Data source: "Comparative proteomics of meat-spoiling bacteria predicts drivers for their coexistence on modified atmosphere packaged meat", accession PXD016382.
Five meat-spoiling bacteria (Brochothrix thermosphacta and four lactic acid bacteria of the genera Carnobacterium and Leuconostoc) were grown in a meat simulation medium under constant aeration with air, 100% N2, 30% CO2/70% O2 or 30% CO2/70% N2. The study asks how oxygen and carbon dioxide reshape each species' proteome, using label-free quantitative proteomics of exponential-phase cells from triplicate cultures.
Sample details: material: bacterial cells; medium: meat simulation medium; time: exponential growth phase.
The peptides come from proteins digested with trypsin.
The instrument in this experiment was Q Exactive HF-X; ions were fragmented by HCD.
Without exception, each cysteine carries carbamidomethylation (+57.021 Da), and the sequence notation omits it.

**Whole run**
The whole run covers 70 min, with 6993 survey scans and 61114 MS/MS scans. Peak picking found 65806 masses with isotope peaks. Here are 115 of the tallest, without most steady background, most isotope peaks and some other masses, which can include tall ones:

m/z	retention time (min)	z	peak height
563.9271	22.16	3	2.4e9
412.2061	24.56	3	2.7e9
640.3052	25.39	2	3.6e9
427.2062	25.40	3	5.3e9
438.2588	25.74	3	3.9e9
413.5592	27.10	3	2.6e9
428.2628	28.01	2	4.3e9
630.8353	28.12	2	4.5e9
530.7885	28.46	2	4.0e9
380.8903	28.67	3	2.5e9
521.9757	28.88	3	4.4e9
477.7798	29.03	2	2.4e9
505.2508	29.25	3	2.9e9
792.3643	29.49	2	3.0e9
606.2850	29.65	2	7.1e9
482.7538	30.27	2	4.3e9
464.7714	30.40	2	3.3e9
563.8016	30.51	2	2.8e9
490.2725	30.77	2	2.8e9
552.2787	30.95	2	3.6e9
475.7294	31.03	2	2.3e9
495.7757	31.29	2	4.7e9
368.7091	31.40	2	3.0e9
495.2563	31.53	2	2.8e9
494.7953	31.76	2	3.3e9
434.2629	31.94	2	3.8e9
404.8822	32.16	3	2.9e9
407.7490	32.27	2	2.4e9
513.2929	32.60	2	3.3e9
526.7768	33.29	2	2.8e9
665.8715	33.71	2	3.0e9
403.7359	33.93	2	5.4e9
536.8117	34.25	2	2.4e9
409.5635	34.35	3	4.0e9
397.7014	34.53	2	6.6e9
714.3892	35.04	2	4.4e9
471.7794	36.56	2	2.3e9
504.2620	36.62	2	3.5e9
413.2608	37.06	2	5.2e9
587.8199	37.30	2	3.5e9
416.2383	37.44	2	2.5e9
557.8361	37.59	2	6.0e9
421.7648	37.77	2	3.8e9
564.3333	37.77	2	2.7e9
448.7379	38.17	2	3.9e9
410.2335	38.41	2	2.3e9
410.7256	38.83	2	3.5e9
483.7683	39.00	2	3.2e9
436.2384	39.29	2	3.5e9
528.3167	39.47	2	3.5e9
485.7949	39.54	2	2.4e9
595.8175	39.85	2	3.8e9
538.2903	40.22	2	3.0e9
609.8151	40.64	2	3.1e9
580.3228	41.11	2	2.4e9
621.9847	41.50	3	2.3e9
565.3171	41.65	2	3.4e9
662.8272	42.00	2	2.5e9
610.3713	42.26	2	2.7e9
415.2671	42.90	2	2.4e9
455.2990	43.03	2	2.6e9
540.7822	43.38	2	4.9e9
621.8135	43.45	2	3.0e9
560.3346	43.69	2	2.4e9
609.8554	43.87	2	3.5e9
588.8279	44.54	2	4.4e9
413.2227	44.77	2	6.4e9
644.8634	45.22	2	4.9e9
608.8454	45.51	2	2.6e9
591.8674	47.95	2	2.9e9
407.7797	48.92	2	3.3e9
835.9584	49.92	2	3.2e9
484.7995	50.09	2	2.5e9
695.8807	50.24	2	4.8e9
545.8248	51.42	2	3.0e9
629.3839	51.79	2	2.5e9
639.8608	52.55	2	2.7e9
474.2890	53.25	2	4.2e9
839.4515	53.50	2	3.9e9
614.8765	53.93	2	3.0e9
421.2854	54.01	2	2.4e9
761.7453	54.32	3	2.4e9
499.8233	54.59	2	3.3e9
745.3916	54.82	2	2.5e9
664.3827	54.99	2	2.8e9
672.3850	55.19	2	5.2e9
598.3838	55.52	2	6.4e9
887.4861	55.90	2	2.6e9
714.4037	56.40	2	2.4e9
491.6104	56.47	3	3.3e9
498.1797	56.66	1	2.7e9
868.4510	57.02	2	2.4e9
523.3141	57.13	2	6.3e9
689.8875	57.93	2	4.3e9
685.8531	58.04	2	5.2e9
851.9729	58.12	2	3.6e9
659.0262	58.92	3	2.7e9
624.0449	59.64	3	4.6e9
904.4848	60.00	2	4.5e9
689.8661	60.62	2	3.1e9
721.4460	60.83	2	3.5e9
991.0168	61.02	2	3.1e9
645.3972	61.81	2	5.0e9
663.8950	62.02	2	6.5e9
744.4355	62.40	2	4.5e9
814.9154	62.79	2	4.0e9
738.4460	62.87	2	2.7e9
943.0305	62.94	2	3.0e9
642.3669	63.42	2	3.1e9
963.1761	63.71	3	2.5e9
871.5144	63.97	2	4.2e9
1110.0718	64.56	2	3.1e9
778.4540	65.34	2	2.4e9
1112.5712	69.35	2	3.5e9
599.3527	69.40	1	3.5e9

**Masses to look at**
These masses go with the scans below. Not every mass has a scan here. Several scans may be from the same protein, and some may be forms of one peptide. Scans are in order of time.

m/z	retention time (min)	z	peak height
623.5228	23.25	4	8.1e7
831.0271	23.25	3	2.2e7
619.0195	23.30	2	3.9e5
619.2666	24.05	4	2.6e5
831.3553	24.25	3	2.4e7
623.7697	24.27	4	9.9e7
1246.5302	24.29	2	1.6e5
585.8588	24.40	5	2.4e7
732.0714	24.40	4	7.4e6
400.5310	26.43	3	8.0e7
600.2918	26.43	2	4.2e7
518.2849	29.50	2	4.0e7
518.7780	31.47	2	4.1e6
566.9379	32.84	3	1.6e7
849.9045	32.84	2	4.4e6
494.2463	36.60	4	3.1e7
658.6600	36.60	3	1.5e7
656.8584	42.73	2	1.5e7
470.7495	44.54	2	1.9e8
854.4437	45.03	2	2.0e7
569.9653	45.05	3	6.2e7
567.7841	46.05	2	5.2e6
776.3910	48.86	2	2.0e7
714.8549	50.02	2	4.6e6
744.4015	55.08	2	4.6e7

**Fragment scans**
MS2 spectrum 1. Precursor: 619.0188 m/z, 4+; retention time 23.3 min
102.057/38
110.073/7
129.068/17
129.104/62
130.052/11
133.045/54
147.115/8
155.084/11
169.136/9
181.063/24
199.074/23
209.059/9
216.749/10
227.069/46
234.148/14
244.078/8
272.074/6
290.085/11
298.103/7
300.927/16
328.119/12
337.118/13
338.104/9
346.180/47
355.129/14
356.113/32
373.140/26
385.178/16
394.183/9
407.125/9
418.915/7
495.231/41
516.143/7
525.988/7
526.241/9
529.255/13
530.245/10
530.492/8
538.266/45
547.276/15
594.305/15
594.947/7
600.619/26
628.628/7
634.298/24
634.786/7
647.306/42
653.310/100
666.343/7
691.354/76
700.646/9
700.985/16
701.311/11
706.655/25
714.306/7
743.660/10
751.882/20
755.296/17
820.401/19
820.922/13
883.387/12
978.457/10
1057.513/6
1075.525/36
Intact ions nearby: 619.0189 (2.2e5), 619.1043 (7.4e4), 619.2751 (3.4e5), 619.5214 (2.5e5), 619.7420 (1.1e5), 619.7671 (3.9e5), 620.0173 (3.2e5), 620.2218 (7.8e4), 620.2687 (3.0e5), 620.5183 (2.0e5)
Matches:
1) ED(-18.01)ECGTCHGNGAKPGTEPVTCSK, uncertain
2) E(-18.01)DECGTCHGNGAKPGTEPVTCSK, outside chance
The doubt is over which residue is modified.
Ion assignments (top candidate): 102.057 is a1, 110.073 is imm(H), 129.068 is internal GA, 129.104 is y1-H2O, 133.045 is imm(C(cam)), 147.115 is y1, 155.084 is internal PG, 199.074 is a2, 209.059 is b2-H2O, 227.069 is b2, 234.148 is y2, 272.074 is internal EC-H2O, 290.085 is internal EC, 298.103 is internal CH, 328.119 is a3, 338.104 is b3-H2O, 346.180 is y6++, 356.113 is b3, 385.178 is internal PGTE, 394.183 is y3, 495.231 is y4, 516.143 is b4, 529.255 is y10-H2O++, 530.245 is y20++++, 530.492 is y20++++ isotope, 538.266 is y10++, 547.276 is y16+++, 594.305 is y5, 600.619 is y17+++, 634.298 is y18+++, 653.310 is y19+++, 666.343 is y13++, 691.354 is y6, 706.655 is y20+++, 751.882 is y15++, 820.401 is y7, 1057.513 is y10-H2O, 1075.525 is y10

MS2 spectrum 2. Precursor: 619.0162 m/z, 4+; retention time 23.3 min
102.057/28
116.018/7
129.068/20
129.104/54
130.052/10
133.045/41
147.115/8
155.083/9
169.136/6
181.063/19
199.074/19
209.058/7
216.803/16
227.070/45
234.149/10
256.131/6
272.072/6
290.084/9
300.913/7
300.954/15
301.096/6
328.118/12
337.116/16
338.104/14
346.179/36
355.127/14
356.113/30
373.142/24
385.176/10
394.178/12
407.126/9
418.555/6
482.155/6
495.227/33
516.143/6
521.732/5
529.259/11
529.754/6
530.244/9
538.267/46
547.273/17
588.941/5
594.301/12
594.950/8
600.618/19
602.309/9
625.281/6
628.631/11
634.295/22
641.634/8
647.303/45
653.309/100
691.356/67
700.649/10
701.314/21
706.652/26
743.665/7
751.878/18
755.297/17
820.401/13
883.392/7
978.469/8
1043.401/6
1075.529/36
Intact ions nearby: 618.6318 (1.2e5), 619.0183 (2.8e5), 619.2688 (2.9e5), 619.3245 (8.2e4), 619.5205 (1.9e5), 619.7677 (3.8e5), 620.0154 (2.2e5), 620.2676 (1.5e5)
Matches:
1) ED(-18.01)ECGTCHGNGAKPGTEPVTCSK, uncertain
2) E(-18.01)DECGTCHGNGAKPGTEPVTCSK, outside chance
The doubt is over which residue is modified.
Ion assignments (top candidate): 102.057 is a1, 129.068 is internal GA, 129.104 is y1-H2O, 133.045 is imm(C(cam)), 147.115 is y1, 155.083 is internal PG, 199.074 is a2, 209.058 is b2-H2O, 227.070 is b2, 234.149 is y2, 256.131 is internal PGT, 272.072 is internal EC-H2O, 290.084 is internal EC, 328.118 is a3, 338.104 is b3-H2O, 346.179 is y6++, 356.113 is b3, 385.176 is internal PGTE, 394.178 is y3, 495.227 is y4, 516.143 is b4, 529.259 is y10-H2O++, 529.754 is y10-NH3++, 530.244 is y20++++, 538.267 is y10++, 547.273 is y16+++, 594.301 is y5, 600.618 is y17+++, 602.309 is y11++, 634.295 is y18+++, 653.309 is y19+++, 691.356 is y6, 706.652 is y20+++, 751.878 is y15++, 820.401 is y7, 978.469 is y9, 1075.529 is y10

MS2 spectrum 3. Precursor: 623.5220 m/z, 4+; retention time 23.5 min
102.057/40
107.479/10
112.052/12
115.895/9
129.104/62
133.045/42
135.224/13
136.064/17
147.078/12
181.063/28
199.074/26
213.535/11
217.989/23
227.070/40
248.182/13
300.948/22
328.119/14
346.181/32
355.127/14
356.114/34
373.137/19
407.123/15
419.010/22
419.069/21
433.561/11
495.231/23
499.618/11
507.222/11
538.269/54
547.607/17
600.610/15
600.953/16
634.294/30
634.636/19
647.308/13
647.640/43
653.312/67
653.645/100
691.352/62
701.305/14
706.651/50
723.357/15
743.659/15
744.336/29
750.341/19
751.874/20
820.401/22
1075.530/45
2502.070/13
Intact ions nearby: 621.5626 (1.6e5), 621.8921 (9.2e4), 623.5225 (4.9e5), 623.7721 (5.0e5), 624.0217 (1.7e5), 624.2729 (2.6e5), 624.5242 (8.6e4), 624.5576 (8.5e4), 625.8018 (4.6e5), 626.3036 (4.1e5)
Matches:
1) EDECGTCHGNGAKPGTEPVTCSK, probable
Ion assignments: 102.057 is a1, 129.104 is y1-H2O, 133.045 is imm(C(cam)), 227.070 is b2-H2O, 346.181 is y6++, 356.114 is b3-H2O, 495.231 is y4, 538.269 is y10++, 600.610 is y17+++, 634.294 is y18+++, 653.312 is y19+++, 653.645 is y19+++ isotope, 691.352 is y6, 706.651 is y20+++, 723.357 is y14++, 751.874 is y15++, 820.401 is y7, 1075.530 is y10

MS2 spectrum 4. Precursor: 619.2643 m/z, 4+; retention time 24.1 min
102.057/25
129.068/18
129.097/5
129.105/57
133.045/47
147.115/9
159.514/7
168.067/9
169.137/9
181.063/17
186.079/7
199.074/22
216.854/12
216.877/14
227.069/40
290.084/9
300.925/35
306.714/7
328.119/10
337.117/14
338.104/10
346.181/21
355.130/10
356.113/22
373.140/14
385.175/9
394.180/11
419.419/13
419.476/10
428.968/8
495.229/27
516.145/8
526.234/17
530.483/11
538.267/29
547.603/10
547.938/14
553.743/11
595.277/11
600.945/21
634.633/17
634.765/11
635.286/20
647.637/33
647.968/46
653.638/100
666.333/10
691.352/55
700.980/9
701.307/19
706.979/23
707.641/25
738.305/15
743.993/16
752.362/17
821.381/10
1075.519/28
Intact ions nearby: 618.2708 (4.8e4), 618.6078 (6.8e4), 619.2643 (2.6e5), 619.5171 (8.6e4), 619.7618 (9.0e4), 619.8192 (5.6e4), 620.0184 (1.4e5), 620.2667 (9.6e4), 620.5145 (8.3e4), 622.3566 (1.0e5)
Matches:
1) EDECGTCHGN(-17.03)GAKPGTEPVTCSK, outside chance
Ion assignments: 102.057 is a1, 129.105 is y1-H2O, 133.045 is imm(C(cam)), 147.115 is y1, 227.069 is b2-H2O, 346.181 is y6++, 356.113 is b3-H2O, 385.175 is internal PGTE, 394.180 is y3, 495.229 is y4, 516.145 is b4-H2O, 538.267 is y10++, 647.637 is y19+++, 647.968 is y19+++ isotope, 666.333 is y13++, 691.352 is y6, 700.980 is y20+++, 743.993 is y21+++, 1075.519 is y10

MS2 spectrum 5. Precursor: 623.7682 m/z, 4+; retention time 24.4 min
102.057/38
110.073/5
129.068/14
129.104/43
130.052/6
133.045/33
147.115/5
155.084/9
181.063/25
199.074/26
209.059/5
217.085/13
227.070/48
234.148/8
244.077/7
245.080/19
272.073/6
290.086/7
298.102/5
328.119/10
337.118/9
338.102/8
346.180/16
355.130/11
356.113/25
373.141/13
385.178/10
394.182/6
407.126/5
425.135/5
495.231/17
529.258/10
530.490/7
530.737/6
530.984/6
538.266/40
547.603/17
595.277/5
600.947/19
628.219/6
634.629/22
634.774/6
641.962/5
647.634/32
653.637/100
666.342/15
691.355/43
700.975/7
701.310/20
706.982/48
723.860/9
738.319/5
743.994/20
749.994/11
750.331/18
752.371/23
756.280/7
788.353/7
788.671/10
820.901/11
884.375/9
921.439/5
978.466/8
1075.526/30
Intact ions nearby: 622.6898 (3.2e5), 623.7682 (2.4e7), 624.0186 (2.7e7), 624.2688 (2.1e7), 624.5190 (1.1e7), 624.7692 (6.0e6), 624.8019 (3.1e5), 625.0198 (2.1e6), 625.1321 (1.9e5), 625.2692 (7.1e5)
Relative to scan 3, the neutral mass is about 0.98 Da heavier. Shared peaks include that scan's y4, y6, y6++, y10 and y10++. Shifted by that mass, divided by the ion's charge: scan 3's y14++ to 723.860, y15++ to 752.371, y17+++ to 600.947, y18+++ to 634.629, y19+++ to 653.637.
Matches:
1) EDECGTCHGN(+0.98)GAKPGTEPVTCSK, secure
Ion assignments: 102.057 is a1, 110.073 is imm(H), 129.068 is internal GA, 129.104 is y1-H2O, 133.045 is imm(C(cam)), 147.115 is y1, 155.084 is internal PG, 217.085 is a2, 227.070 is b2-H2O, 234.148 is y2, 245.080 is b2, 272.073 is internal EC-H2O, 290.086 is internal EC, 298.102 is internal CH, 346.180 is y6++, 356.113 is b3-H2O, 385.178 is internal PGTE, 394.182 is y3, 495.231 is y4, 529.258 is y10-H2O++, 530.490 is y20++++, 530.737 is y20++++ isotope, 530.984 is y20++++ 2nd isotope, 538.266 is y10++, 547.603 is y16+++, 600.947 is y17+++, 634.629 is y18+++, 653.637 is y19+++, 666.342 is y13++, 691.355 is y6, 706.982 is y20+++, 723.860 is y14++, 749.994 is y21+++, 750.331 is y21+++ isotope, 752.371 is y15++, 820.901 is y16++, 978.466 is y9, 1075.526 is y10

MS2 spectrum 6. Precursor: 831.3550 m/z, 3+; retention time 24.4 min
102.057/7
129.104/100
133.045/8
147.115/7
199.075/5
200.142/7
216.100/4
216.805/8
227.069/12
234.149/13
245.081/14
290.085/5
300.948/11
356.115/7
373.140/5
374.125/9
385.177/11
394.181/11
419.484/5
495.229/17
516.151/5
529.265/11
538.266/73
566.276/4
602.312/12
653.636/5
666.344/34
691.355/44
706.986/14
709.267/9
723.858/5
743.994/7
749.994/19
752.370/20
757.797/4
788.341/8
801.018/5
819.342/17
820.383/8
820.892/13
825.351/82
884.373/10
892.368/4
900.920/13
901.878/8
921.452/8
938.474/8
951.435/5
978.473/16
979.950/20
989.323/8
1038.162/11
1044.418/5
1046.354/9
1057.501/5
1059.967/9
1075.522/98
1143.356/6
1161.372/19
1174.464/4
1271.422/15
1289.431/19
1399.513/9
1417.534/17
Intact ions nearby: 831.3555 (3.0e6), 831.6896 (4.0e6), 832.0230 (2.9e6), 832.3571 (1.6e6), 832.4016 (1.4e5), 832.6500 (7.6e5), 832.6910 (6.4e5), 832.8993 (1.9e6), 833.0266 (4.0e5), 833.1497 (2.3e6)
The same neutral mass as scan 5, at another charge and at about the same time. The peaks in common include scan 5's y10, y10++, y13++, y14++, y15++, y16++, y20+++ and y21+++.
Matches:
1) EDECGTCHGN(+0.98)GAKPGTEPVTCSK, secure
Ion assignments: 102.057 is a1, 129.104 is y1-H2O, 133.045 is imm(C(cam)), 147.115 is y1, 200.142 is internal AK, 227.069 is b2-H2O, 234.149 is y2, 245.081 is b2, 290.085 is internal EC, 356.115 is b3-H2O, 374.125 is b3, 385.177 is internal PGTE, 394.181 is y3, 495.229 is y4, 516.151 is b4-H2O, 529.265 is y10-H2O++, 538.266 is y10++, 602.312 is y11++, 666.344 is y13++, 691.355 is y6, 706.986 is y20+++, 709.267 is b13++, 723.858 is y14++, 749.994 is y21+++, 752.370 is y15++, 757.797 is b14++, 788.341 is y22+++, 820.892 is y16++, 825.351 is precursor-H2O+++, 900.920 is y17++, 921.452 is y8, 951.435 is y18++, 978.473 is y9, 979.950 is y19++, 989.323 is b8, 1046.354 is b9, 1059.967 is y20++, 1075.522 is y10, 1143.356 is b10-H2O, 1161.372 is b10, 1271.422 is b12-H2O, 1289.431 is b12, 1399.513 is b13-H2O, 1417.534 is b13

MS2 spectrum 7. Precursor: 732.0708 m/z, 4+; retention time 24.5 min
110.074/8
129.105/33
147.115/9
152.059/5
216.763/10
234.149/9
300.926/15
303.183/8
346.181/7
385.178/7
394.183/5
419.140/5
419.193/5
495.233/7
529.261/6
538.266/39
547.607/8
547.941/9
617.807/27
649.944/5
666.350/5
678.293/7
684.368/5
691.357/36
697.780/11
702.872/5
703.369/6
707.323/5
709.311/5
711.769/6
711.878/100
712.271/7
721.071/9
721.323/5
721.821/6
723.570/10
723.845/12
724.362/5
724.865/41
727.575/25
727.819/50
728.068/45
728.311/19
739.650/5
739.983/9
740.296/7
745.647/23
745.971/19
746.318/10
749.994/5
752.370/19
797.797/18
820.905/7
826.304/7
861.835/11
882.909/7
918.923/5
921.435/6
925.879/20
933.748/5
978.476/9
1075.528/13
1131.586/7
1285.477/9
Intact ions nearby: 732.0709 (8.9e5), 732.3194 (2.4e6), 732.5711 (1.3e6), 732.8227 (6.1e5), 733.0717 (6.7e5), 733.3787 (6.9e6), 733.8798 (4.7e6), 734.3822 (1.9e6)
Relative to scan 5, this peptide measures about 433.21 Da heavier. The peaks in common include scan 5's y10, y10++, y13++, y14++, y15++, y16++, y16+++ and y21+++. Shifted by that mass: scan 5's b2 to 678.293 (b5 here).
Matches:
1) YNREDECGTCHGN(+0.98)GAKPGTEPVTCSK, secure
Ion assignments: 110.074 is imm(H), 129.105 is y1-H2O, 147.115 is y1, 234.149 is y2, 346.181 is y6++, 385.178 is internal PGTE, 394.183 is y3, 495.233 is y4, 529.261 is y10-H2O++, 538.266 is y10++, 547.607 is y16+++, 547.941 is y16+++ isotope, 649.944 is b17+++, 666.350 is y13++, 678.293 is b5, 691.357 is y6, 711.769 is b11++, 712.271 is b11++ isotope, 723.845 is y14++, 727.575 is precursor-H2O++++, 727.819 is precursor-NH3++++, 728.068 is precursor-NH3++++ isotope, 740.296 is b12++, 745.647 is b20+++, 749.994 is y21+++, 752.370 is y15++, 797.797 is b13++, 820.905 is y16++, 826.304 is b14++, 861.835 is b15++, 921.435 is y8, 925.879 is b16++, 978.476 is y9, 1075.528 is y10, 1285.477 is b10

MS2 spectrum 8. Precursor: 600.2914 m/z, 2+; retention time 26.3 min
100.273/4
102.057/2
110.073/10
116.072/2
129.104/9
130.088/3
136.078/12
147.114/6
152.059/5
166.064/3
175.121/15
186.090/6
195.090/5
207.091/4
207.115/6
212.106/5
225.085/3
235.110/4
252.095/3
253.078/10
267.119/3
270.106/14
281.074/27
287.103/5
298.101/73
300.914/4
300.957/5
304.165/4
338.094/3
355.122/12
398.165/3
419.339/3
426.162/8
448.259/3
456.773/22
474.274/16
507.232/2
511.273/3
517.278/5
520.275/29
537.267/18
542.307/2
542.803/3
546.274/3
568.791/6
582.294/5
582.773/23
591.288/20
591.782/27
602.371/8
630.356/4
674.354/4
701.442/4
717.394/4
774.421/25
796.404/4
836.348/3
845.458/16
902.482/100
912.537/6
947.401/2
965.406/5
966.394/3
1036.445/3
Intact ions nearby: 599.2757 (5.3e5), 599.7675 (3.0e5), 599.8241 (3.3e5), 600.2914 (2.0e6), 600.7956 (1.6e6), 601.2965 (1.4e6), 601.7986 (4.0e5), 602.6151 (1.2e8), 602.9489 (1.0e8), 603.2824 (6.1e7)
Matches:
1) CHGAGSINVER, secure
Ion assignments: 102.057 is imm(E), 110.073 is imm(H), 175.121 is y1, 186.090 is internal GAG, 195.090 is internal HG, 270.106 is a2, 298.101 is b2, 304.165 is y2, 355.122 is b3, 398.165 is a4, 426.162 is b4, 511.273 is y10-H2O++, 517.278 is y4, 520.275 is y10++, 591.288 is precursor-H2O++, 591.782 is precursor-NH3++, 717.394 is y6, 774.421 is y7, 845.458 is y8, 902.482 is y9

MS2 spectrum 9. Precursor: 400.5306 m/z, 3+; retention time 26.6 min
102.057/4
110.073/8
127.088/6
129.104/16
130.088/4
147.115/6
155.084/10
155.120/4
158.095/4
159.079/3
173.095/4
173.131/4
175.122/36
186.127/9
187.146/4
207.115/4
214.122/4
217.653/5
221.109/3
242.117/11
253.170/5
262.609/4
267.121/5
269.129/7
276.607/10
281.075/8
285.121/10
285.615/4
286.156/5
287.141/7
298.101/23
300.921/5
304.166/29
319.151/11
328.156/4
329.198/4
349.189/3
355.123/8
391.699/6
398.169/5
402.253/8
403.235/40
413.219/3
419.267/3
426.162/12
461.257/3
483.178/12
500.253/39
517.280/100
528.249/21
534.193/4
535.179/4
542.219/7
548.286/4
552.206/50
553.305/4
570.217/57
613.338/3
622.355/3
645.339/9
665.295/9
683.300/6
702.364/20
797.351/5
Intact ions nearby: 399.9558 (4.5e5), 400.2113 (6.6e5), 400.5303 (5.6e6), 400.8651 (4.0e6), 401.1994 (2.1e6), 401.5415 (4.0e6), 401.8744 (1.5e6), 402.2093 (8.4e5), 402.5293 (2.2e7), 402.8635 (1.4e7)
The same neutral mass as scan 8, at another charge and at about the same time. Recurring here: that scan's b2, b3, b4, y1, y2 and y4.
Matches:
1) CHGAGSINVER, secure
Ion assignments: 102.057 is imm(E), 110.073 is imm(H), 158.095 is y1-NH3, 175.122 is y1, 186.127 is internal NV-CO, 214.122 is internal NV, 276.607 is b6-H2O++, 285.615 is b6++, 286.156 is y2-H2O, 287.141 is y2-NH3, 298.101 is b2, 304.166 is y2, 355.123 is b3, 398.169 is a4, 403.235 is y3, 426.162 is b4, 483.178 is b5, 500.253 is y4-NH3, 517.280 is y4, 542.219 is a6, 552.206 is b6-H2O, 570.217 is b6, 613.338 is y5-NH3, 665.295 is b7-H2O, 683.300 is b7, 797.351 is b8

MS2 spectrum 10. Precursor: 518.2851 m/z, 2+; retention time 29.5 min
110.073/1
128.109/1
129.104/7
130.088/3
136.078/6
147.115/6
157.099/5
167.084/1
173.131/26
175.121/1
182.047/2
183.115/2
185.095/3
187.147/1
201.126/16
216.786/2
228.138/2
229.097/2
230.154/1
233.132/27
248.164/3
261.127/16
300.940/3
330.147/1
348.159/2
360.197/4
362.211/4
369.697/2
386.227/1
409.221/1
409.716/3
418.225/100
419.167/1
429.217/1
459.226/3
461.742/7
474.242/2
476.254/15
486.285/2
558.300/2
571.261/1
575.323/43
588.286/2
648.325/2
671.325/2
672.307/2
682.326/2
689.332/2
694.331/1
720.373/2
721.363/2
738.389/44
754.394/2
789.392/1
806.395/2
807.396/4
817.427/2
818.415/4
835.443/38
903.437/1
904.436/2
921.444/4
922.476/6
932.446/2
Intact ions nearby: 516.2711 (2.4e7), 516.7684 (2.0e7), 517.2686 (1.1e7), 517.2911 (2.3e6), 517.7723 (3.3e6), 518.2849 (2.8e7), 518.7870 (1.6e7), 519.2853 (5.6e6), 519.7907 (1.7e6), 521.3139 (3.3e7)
Matches:
1) ISPYVNNTK, secure
Ion assignments: 129.104 is y1-H2O, 130.088 is y1-NH3, 136.078 is imm(Y), 147.115 is y1, 157.099 is internal SP-CO, 167.084 is internal SP-H2O, 173.131 is a2, 183.115 is b2-H2O, 185.095 is internal SP, 201.126 is b2, 229.097 is internal NN, 230.154 is y2-H2O, 233.132 is internal PY-CO, 248.164 is y2, 261.127 is internal PY, 330.147 is internal NNT, 348.159 is internal SPY, 360.197 is internal PYV, 362.211 is y3, 369.697 is y6++, 409.221 is y7-H2O++, 409.716 is y7-NH3++, 418.225 is y7++, 429.217 is internal VNNT, 459.226 is y4-NH3, 461.742 is y8++, 474.242 is internal PYVN, 476.254 is y4, 558.300 is y5-NH3, 575.323 is y5, 588.286 is internal PYVNN, 689.332 is internal PYVNNT, 720.373 is y6-H2O, 721.363 is y6-NH3, 738.389 is y6, 817.427 is y7-H2O, 818.415 is y7-NH3, 835.443 is y7, 922.476 is y8

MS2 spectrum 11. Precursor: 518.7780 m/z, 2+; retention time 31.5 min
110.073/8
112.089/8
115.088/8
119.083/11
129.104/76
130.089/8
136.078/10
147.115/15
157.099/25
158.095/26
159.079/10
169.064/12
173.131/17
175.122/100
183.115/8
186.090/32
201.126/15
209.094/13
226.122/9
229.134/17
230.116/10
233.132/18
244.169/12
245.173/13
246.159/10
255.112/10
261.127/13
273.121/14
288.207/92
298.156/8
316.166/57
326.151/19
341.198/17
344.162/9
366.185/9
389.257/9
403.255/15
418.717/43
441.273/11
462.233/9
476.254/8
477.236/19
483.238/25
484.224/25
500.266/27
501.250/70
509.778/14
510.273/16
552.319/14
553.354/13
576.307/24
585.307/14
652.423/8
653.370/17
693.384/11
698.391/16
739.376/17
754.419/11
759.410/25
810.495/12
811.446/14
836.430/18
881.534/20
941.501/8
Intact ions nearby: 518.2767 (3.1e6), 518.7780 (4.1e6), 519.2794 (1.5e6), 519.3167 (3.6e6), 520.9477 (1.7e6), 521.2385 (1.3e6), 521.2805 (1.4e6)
Compared with scan 10, this peptide measures about 0.99 Da heavier. Recurring here: that scan's b2 and y1. Shifted by that mass, divided by the ion's charge: that scan's y4 to 477.236, y5 to 576.307, y6 to 739.376, y7 to 836.430, y7++ to 418.717.
Matches:
1) ISPYVN(+0.98)NTK, uncertain
2) ISPYVNN(+0.98)TK, outside chance
The doubt is over which residue is modified.
Ion assignments (top candidate): 129.104 is y1-H2O, 130.089 is y1-NH3, 136.078 is imm(Y), 147.115 is y1, 173.131 is a2, 183.115 is b2-H2O, 201.126 is b2, 230.116 is y4-H2O++, 418.717 is y7++, 462.233 is y8++, 477.236 is y4, 576.307 is y5, 739.376 is y6, 836.430 is y7

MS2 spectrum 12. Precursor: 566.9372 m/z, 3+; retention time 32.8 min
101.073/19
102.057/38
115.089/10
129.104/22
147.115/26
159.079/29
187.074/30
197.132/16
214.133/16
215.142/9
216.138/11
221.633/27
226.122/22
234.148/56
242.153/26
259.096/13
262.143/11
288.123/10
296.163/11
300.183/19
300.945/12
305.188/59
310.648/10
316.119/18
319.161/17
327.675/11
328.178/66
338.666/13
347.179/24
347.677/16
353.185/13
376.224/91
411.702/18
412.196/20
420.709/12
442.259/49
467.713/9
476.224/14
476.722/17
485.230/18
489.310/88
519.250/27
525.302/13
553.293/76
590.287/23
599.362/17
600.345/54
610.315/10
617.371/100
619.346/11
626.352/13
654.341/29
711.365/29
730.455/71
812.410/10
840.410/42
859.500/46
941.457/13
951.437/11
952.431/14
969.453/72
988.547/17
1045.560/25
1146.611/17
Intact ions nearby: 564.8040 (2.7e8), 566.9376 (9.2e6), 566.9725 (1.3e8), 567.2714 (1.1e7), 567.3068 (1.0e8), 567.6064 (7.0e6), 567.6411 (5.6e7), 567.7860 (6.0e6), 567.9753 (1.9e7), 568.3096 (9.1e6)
Matches:
1) QFHPDINQEAGAEDK, probable
Ion assignments: 101.073 is a1, 147.115 is y1, 262.143 is y2, 519.250 is y5, 590.287 is y6

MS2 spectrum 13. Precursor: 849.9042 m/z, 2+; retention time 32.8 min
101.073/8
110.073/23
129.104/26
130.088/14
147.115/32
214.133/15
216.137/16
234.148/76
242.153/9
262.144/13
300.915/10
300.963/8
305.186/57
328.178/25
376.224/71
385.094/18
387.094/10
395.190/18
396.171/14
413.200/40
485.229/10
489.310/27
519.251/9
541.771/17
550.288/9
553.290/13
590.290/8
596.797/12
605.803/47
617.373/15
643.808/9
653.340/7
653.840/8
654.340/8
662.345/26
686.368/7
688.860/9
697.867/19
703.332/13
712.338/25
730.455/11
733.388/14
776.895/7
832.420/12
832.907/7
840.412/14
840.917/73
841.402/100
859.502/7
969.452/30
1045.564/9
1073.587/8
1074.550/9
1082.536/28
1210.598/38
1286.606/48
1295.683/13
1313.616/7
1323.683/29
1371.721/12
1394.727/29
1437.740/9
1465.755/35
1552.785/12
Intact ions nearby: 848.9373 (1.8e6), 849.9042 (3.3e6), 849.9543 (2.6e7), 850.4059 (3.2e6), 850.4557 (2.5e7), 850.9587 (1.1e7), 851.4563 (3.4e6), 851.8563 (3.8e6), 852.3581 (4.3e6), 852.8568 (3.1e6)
Same neutral mass as scan 12, at another charge and at about the same time. Recurring here: scan 12's y1, y2, y5 and y6.
Matches:
1) QFHPDINQEAGAEDK, probable
Ion assignments: 101.073 is a1, 110.073 is imm(H), 129.104 is y1-H2O, 130.088 is y1-NH3, 147.115 is y1, 262.144 is y2, 395.190 is b3-H2O, 396.171 is b3-NH3, 413.200 is b3, 519.251 is y5, 590.290 is y6, 643.808 is y12++, 703.332 is y13-H2O++, 712.338 is y13++, 1286.606 is y12

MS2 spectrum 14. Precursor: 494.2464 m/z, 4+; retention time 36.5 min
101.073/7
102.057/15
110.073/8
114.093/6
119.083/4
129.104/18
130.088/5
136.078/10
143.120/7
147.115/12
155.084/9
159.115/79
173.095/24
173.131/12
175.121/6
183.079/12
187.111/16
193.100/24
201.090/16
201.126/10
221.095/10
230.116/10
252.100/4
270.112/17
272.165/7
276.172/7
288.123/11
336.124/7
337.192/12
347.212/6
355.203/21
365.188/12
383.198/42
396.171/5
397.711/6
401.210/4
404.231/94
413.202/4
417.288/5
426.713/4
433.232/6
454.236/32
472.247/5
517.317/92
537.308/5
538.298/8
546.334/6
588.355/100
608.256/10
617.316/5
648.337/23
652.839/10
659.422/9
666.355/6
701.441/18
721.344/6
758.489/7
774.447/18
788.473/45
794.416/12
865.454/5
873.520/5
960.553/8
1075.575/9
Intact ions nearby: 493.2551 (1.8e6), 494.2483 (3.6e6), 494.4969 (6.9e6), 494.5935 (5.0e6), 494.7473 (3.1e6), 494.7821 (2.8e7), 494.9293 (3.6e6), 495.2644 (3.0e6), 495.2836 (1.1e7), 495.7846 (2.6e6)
Compared with scan 13, the neutral mass is about 275.16 Da heavier. Shared peaks include that scan's b3 and y1. Moved by the same mass: that scan's y2 to 537.308 (y4 here), y5 to 794.416 (y7 here), y6 to 865.454 (y8 here).
Matches:
1) QFHPDINQEAGAEDKFK, probable
Ion assignments: 101.073 is a1, 102.057 is imm(E), 110.073 is imm(H), 129.104 is y1-H2O, 130.088 is y1-NH3, 147.115 is y1, 396.171 is b3-NH3, 397.711 is y7++, 413.202 is b3, 426.713 is b7++, 433.232 is y8++, 537.308 is y4, 608.256 is b5-NH3, 666.355 is y5, 721.344 is b6-NH3, 794.416 is y7, 865.454 is y8

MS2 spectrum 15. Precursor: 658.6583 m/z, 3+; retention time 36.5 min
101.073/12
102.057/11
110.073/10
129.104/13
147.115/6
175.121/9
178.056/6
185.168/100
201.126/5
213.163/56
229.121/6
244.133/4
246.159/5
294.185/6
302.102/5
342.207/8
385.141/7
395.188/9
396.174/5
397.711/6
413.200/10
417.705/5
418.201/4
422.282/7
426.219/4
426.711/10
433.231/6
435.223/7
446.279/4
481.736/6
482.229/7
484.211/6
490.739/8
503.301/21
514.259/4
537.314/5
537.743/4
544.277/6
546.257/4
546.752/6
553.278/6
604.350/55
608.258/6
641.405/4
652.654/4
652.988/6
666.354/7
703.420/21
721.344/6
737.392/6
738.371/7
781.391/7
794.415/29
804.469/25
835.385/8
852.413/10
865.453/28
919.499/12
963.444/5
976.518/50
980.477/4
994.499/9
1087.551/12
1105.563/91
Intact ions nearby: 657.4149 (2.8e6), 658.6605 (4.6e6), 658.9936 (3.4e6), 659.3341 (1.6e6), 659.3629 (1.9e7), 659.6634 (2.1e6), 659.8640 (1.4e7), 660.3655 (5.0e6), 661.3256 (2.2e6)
Same neutral mass as scan 14, in a different charge state and at about the same time. The peaks in common include scan 14's b7++, y1, y4, y5, y7, y7++, y8 and y8++.
Matches:
1) QFHPDINQEAGAEDKFK, secure
Ion assignments: 101.073 is a1, 102.057 is imm(E), 110.073 is imm(H), 129.104 is y1-H2O, 147.115 is y1, 294.185 is y2, 395.188 is b3-H2O, 396.174 is b3-NH3, 397.711 is y7++, 413.200 is b3, 417.705 is b7-H2O++, 418.201 is b7-NH3++, 422.282 is y3, 426.711 is b7++, 433.231 is y8++, 481.736 is b8-H2O++, 482.229 is b8-NH3++, 490.739 is b8++, 537.314 is y4, 546.257 is b9-H2O++, 546.752 is b9-NH3++, 608.258 is b5-NH3, 652.654 is precursor-H2O+++, 652.988 is precursor-NH3+++, 666.354 is y5, 721.344 is b6-NH3, 737.392 is y6, 738.371 is b6, 781.391 is y14++, 794.415 is y7, 835.385 is b7-NH3, 852.413 is b7, 865.453 is y8, 963.444 is b8-NH3, 980.477 is b8, 994.499 is y9
Another precursor seems to contribute: LVEGDTVTGTVAR, 2+, precursor 659.36. Ions: 175.121 is y1, 213.163 is b2, 246.159 is y2, 342.207 is b3, 446.279 is y4, 503.301 is y5, 514.259 is b5, 604.350 is y6, 703.420 is y7, 804.469 is y8, 919.499 is y9, 976.518 is y10, 1105.563 is y11

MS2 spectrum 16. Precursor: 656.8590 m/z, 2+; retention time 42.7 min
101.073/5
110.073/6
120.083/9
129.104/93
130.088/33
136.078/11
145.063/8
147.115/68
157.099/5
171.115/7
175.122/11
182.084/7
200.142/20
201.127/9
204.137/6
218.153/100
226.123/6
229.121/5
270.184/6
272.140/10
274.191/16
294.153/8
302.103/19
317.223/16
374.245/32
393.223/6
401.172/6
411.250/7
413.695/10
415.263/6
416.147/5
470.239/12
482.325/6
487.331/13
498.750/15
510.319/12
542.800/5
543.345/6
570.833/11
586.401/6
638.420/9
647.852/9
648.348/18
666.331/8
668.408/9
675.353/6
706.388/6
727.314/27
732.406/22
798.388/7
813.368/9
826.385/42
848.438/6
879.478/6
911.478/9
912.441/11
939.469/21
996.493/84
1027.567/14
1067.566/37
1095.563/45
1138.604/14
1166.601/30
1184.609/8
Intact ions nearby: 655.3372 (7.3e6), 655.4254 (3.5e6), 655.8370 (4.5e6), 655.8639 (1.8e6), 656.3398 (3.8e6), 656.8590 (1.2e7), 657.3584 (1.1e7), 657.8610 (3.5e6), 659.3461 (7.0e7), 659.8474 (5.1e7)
Matches:
1) RDYYEVLGVAK, secure
Ion assignments: 129.104 is y1-H2O, 130.088 is y1-NH3, 136.078 is imm(Y), 147.115 is y1, 157.099 is internal GV, 171.115 is internal LG, 200.142 is y2-H2O, 201.127 is y2-NH3, 218.153 is y2, 229.121 is internal EV, 270.184 is internal VLG, 272.140 is b2, 317.223 is y3, 374.245 is y4, 413.695 is b6++, 470.239 is b7++, 487.331 is y5, 498.750 is b8++, 586.401 is y6, 647.852 is precursor-H2O++, 648.348 is precursor-NH3++, 727.314 is b5, 798.388 is a6, 826.385 is b6, 911.478 is a7, 939.469 is b7, 996.493 is b8, 1067.566 is a9, 1095.563 is b9, 1138.604 is y10-H2O, 1166.601 is b10

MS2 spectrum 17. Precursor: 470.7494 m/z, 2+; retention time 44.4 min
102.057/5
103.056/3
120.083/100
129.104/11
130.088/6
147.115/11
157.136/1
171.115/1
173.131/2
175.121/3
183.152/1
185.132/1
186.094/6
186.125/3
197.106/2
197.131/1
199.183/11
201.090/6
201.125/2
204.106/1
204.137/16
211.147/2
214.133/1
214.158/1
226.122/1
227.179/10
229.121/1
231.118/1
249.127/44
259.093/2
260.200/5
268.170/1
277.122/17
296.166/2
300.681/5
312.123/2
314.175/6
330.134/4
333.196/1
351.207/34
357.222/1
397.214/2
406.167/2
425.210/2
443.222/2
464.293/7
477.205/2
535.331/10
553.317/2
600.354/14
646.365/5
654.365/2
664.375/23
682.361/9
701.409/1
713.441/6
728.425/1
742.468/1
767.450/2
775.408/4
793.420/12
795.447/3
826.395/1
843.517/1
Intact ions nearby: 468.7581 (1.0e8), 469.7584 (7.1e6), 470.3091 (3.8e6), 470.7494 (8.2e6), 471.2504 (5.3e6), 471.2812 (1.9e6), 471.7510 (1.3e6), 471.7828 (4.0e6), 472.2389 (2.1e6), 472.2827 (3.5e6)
Matches:
1) FEEAIFGK, secure
Ion assignments: 102.057 is imm(E), 120.083 is imm(F), 129.104 is y1-H2O, 130.088 is y1-NH3, 147.115 is y1, 157.136 is internal AI-CO, 185.132 is internal AI, 186.125 is y2-H2O, 201.090 is internal EA, 204.137 is y2, 249.127 is a2, 268.170 is y5++, 277.122 is b2, 296.166 is internal EAI-H2O, 312.123 is internal EEA-H2O, 314.175 is internal EAI, 330.134 is internal EEA, 333.196 is y3-H2O, 351.207 is y3, 397.214 is y7++, 406.167 is b3, 443.222 is internal EEAI, 464.293 is y4, 477.205 is b4, 535.331 is y5, 646.365 is y6-H2O, 664.375 is y6, 775.408 is y7-H2O, 793.420 is y7

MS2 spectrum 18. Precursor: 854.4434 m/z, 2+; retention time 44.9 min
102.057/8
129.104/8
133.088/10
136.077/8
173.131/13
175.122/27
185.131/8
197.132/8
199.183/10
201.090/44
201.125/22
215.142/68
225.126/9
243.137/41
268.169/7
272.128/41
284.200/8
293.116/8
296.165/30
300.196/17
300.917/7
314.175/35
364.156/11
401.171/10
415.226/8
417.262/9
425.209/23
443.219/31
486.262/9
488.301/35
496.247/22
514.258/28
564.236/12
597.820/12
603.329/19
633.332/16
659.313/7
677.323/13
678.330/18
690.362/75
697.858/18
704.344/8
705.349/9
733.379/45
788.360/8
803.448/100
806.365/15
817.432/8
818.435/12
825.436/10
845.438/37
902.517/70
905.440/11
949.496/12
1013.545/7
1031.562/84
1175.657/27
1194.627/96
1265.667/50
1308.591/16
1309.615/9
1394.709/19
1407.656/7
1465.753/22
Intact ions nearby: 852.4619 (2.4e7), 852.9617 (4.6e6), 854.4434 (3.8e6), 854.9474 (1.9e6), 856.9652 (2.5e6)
Matches:
1) EIAEAYEVLSDANKR, secure
Ion assignments: 102.057 is a1, 136.077 is imm(Y), 173.131 is internal LS-CO, 175.122 is y1, 185.131 is internal IA, 201.090 is internal AE, 201.125 is internal LS, 215.142 is a2, 225.126 is b2-H2O, 243.137 is b2, 272.128 is internal AEA, 293.116 is internal YE, 296.165 is b3-H2O, 300.196 is internal VLS, 314.175 is b3, 364.156 is internal EAY, 415.226 is a4, 417.262 is y3, 425.209 is b4-H2O, 443.219 is b4, 486.262 is a5, 488.301 is y4, 496.247 is b5-H2O, 514.258 is b5, 597.820 is y10++, 603.329 is y5, 633.332 is y11++, 659.313 is b6-H2O, 677.323 is b6, 690.362 is y6, 697.858 is y12++, 733.379 is y13++, 788.360 is b7-H2O, 803.448 is y7, 806.365 is b7, 845.438 is precursor-H2O++, 902.517 is y8, 905.440 is b8, 1013.545 is y9-H2O, 1031.562 is y9, 1194.627 is y10, 1265.667 is y11, 1394.709 is y12, 1465.753 is y13

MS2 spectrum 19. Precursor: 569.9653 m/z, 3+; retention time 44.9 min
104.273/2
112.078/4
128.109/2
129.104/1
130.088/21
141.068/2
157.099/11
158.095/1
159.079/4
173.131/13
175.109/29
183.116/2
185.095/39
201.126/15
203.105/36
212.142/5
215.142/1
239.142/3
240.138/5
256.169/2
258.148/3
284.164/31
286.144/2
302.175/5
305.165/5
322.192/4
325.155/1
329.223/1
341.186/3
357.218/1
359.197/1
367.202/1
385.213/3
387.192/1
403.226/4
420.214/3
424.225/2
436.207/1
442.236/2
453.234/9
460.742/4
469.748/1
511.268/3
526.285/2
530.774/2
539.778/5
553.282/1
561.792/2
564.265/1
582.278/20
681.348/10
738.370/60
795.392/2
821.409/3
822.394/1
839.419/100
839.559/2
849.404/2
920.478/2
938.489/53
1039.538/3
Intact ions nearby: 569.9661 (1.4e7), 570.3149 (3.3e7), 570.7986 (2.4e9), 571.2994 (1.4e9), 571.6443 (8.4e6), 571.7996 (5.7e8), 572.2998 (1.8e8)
Matches:
1) EIAEAYEVLSDANKR, uncertain
Ion assignments: 158.095 is y1-NH3, 215.142 is a2

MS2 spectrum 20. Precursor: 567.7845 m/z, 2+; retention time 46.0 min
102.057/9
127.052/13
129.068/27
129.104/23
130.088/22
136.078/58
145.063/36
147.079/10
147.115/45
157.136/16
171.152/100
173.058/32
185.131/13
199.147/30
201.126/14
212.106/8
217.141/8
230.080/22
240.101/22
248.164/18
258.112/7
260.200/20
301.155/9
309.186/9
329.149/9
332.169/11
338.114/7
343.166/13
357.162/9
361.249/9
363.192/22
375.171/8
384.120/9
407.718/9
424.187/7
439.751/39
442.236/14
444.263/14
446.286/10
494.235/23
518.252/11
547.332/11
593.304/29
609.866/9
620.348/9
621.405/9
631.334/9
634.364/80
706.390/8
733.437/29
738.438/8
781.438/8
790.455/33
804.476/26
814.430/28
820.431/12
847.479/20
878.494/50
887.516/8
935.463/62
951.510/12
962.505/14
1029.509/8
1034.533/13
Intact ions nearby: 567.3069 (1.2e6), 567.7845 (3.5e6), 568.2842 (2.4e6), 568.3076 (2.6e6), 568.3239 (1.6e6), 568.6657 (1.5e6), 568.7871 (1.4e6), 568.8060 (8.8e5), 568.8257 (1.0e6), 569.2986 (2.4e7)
Matches:
1) DGN(+0.98)GGVSTWIK, secure
Ion assignments: 129.104 is y1-H2O, 130.088 is y1-NH3, 145.063 is a2, 147.115 is y1, 173.058 is b2, 230.080 is internal GN(+0.98)G, 260.200 is y2, 301.155 is internal GGVS, 329.149 is internal N(+0.98)GGV, 357.162 is internal STW-H2O, 375.171 is internal STW, 384.120 is b5-H2O, 446.286 is y3, 547.332 is y4, 634.364 is y5, 733.437 is y6, 790.455 is y7, 847.479 is y8, 962.505 is y9

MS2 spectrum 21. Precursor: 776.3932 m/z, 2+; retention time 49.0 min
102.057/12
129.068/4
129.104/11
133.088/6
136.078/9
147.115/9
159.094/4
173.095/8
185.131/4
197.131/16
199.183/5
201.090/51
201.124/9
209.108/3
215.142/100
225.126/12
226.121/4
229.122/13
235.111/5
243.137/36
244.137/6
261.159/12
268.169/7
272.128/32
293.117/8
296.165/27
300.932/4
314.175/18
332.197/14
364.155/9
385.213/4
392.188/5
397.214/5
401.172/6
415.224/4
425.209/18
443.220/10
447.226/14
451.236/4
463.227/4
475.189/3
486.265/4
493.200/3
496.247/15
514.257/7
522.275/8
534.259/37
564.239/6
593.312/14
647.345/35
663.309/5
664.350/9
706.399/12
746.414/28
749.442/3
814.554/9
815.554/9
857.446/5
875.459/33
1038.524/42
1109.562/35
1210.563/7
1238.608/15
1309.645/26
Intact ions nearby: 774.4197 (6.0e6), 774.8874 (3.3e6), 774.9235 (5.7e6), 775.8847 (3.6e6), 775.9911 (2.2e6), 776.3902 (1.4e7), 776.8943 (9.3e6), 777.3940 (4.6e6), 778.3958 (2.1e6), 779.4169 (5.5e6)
Relative to scan 18, this peptide measures about 156.10 Da lighter. Recurring here: that scan's b2, b3, b4 and b5. Moved by the same mass: that scan's y3 to 261.159 (y2 here), y4 to 332.197 (y3 here), y5 to 447.226 (y4 here), y6 to 534.259 (y5 here), y7 to 647.345 (y6 here).
Matches:
1) EIAEAYEVLSDANK, secure
Ion assignments: 102.057 is a1, 129.104 is y1-H2O, 136.078 is imm(Y), 147.115 is y1, 173.095 is internal AE-CO, 185.131 is internal IA, 201.090 is internal AE, 215.142 is a2, 225.126 is b2-H2O, 229.122 is internal EV, 235.111 is internal AY, 243.137 is b2, 261.159 is y2, 272.128 is internal AEA, 293.117 is internal YE, 296.165 is b3-H2O, 314.175 is b3, 332.197 is y3, 364.155 is internal EAY, 385.213 is internal IAEA, 392.188 is internal YEV, 415.224 is a4, 425.209 is b4-H2O, 443.220 is b4, 447.226 is y4, 463.227 is internal AYEV, 486.265 is a5, 493.200 is internal EAYE, 496.247 is b5-H2O, 514.257 is b5, 534.259 is y5, 647.345 is y6, 746.414 is y7, 857.446 is y8-H2O, 875.459 is y8, 1038.524 is y9, 1109.562 is y10, 1238.608 is y11, 1309.645 is y12

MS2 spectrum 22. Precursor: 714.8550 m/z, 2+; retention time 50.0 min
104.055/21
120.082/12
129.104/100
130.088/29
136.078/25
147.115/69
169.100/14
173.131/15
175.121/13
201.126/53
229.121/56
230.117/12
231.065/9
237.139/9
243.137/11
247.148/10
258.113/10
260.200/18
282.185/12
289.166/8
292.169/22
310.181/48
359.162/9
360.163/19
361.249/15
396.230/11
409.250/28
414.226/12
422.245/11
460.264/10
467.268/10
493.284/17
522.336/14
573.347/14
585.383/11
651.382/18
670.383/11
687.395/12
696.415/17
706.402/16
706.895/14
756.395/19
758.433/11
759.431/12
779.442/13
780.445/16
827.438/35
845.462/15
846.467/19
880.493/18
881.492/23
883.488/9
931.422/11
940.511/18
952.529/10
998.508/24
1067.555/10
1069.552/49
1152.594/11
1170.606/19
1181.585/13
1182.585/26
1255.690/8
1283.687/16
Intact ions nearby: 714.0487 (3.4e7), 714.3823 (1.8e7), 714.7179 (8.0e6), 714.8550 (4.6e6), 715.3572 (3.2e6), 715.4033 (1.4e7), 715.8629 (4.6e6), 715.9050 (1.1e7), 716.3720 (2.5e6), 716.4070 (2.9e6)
Matches:
1) DLMAN(+0.98)GAYVAFQK, favoured
Ion assignments: 104.055 is imm(M), 120.082 is imm(F), 129.104 is y1-H2O, 130.088 is y1-NH3, 136.078 is imm(Y), 147.115 is y1, 201.126 is a2, 229.121 is b2, 360.163 is b3, 422.245 is y3, 493.284 is y4, 883.488 is y8, 998.508 is y9, 1069.552 is y10

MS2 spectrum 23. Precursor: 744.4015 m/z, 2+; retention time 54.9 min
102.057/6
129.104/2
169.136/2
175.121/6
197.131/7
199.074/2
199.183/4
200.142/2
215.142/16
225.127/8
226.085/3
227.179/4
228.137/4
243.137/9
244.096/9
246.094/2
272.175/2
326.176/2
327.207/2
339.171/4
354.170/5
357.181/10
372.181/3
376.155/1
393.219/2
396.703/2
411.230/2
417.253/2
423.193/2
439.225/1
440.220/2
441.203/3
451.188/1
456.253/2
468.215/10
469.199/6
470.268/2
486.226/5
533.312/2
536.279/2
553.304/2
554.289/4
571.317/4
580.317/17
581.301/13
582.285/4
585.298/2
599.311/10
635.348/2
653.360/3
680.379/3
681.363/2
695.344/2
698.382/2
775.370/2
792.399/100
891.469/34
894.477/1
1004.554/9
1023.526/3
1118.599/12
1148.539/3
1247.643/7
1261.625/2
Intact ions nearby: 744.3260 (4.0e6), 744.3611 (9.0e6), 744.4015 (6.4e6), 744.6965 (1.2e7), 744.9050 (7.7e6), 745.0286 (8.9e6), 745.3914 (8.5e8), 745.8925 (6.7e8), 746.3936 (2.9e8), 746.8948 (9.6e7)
Matches:
1) ILLGDADEEFIPR, favoured
Ion assignments: 102.057 is imm(E), 175.121 is y1, 199.183 is a2, 227.179 is b2, 272.175 is y2, 698.382 is b7, 1148.539 is y10, 1261.625 is y11
Another precursor seems to contribute: ELENLVPDYLER, 2+, precursor 745.39. Ions: 243.137 is b2, 372.181 is b3, 417.253 is y3, 486.226 is b4, 580.317 is y4, 599.311 is b5, 695.344 is y5, 792.399 is y6, 891.469 is y7, 1004.554 is y8, 1118.599 is y9, 1247.643 is y10

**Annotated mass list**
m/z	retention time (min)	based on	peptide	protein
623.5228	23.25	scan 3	EDECGTCHGNGAKPGTEPVTCSK	dnaJ
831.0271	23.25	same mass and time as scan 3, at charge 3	EDECGTCHGNGAKPGTEPVTCSK	dnaJ
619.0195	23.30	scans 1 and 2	ED(-18.01)ECGTCHGNGAKPGTEPVTCSK (site uncertain)	dnaJ
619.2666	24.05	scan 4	EDECGTCHGN(-17.03)GAKPGTEPVTCSK (only a guess)	dnaJ, if the peptide is right
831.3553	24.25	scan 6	EDECGTCHGN(+0.98)GAKPGTEPVTCSK	dnaJ
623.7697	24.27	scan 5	EDECGTCHGN(+0.98)GAKPGTEPVTCSK	dnaJ
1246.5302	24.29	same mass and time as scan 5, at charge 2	EDECGTCHGN(+0.98)GAKPGTEPVTCSK	dnaJ
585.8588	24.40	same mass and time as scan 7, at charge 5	YNREDECGTCHGN(+0.98)GAKPGTEPVTCSK	dnaJ
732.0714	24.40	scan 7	YNREDECGTCHGN(+0.98)GAKPGTEPVTCSK	dnaJ
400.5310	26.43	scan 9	CHGAGSINVER	dnaJ
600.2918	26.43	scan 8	CHGAGSINVER	dnaJ
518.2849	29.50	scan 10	ISPYVNNTK	Amino acid permease (A0A5F0MFI5)
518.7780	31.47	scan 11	ISPYVN(+0.98)NTK (site uncertain)	Amino acid permease (A0A5F0MFI5)
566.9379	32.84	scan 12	QFHPDINQEAGAEDK	dnaJ
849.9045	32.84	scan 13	QFHPDINQEAGAEDK	dnaJ
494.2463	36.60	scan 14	QFHPDINQEAGAEDKFK	dnaJ
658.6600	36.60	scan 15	QFHPDINQEAGAEDKFK	dnaJ
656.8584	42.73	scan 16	RDYYEVLGVAK	dnaJ
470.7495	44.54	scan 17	FEEAIFGK	dnaJ
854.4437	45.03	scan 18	EIAEAYEVLSDANKR	dnaJ
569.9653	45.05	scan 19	EIAEAYEVLSDANKR (uncertain)	dnaJ, if the peptide is right
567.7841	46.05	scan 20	DGN(+0.98)GGVSTWIK	Amino acid permease (A0A5F0MFI5)
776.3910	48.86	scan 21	EIAEAYEVLSDANK	dnaJ
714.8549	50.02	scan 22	DLMAN(+0.98)GAYVAFQK (uncertain)	Amino acid permease (A0A5F0MFI5), if the peptide is right
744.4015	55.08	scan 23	ILLGDADEEFIPR (uncertain)	Amino acid permease (A0A5F0MFI5), if the peptide is right

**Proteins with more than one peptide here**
- Scans 1, 2, 3, 5, 6, 7, 8, 9, 12, 13, 14, 15, 16, 17, 18 and 21: 9 peptides of Chaperone protein DnaJ (dnaJ, A0A2R7ZZS2). These scans cover residues 4-14, 31-62, 136-143 and 149-185 of its 391 residues. Scans 4 and 19 may belong here too.
- Scans 10, 11 and 20: 2 peptides of Amino acid permease (CKN69_07170, A0A5F0MFI5). These scans cover residues 65-75 and 219-227 of its 477 residues. Scans 22 and 23 may belong here too.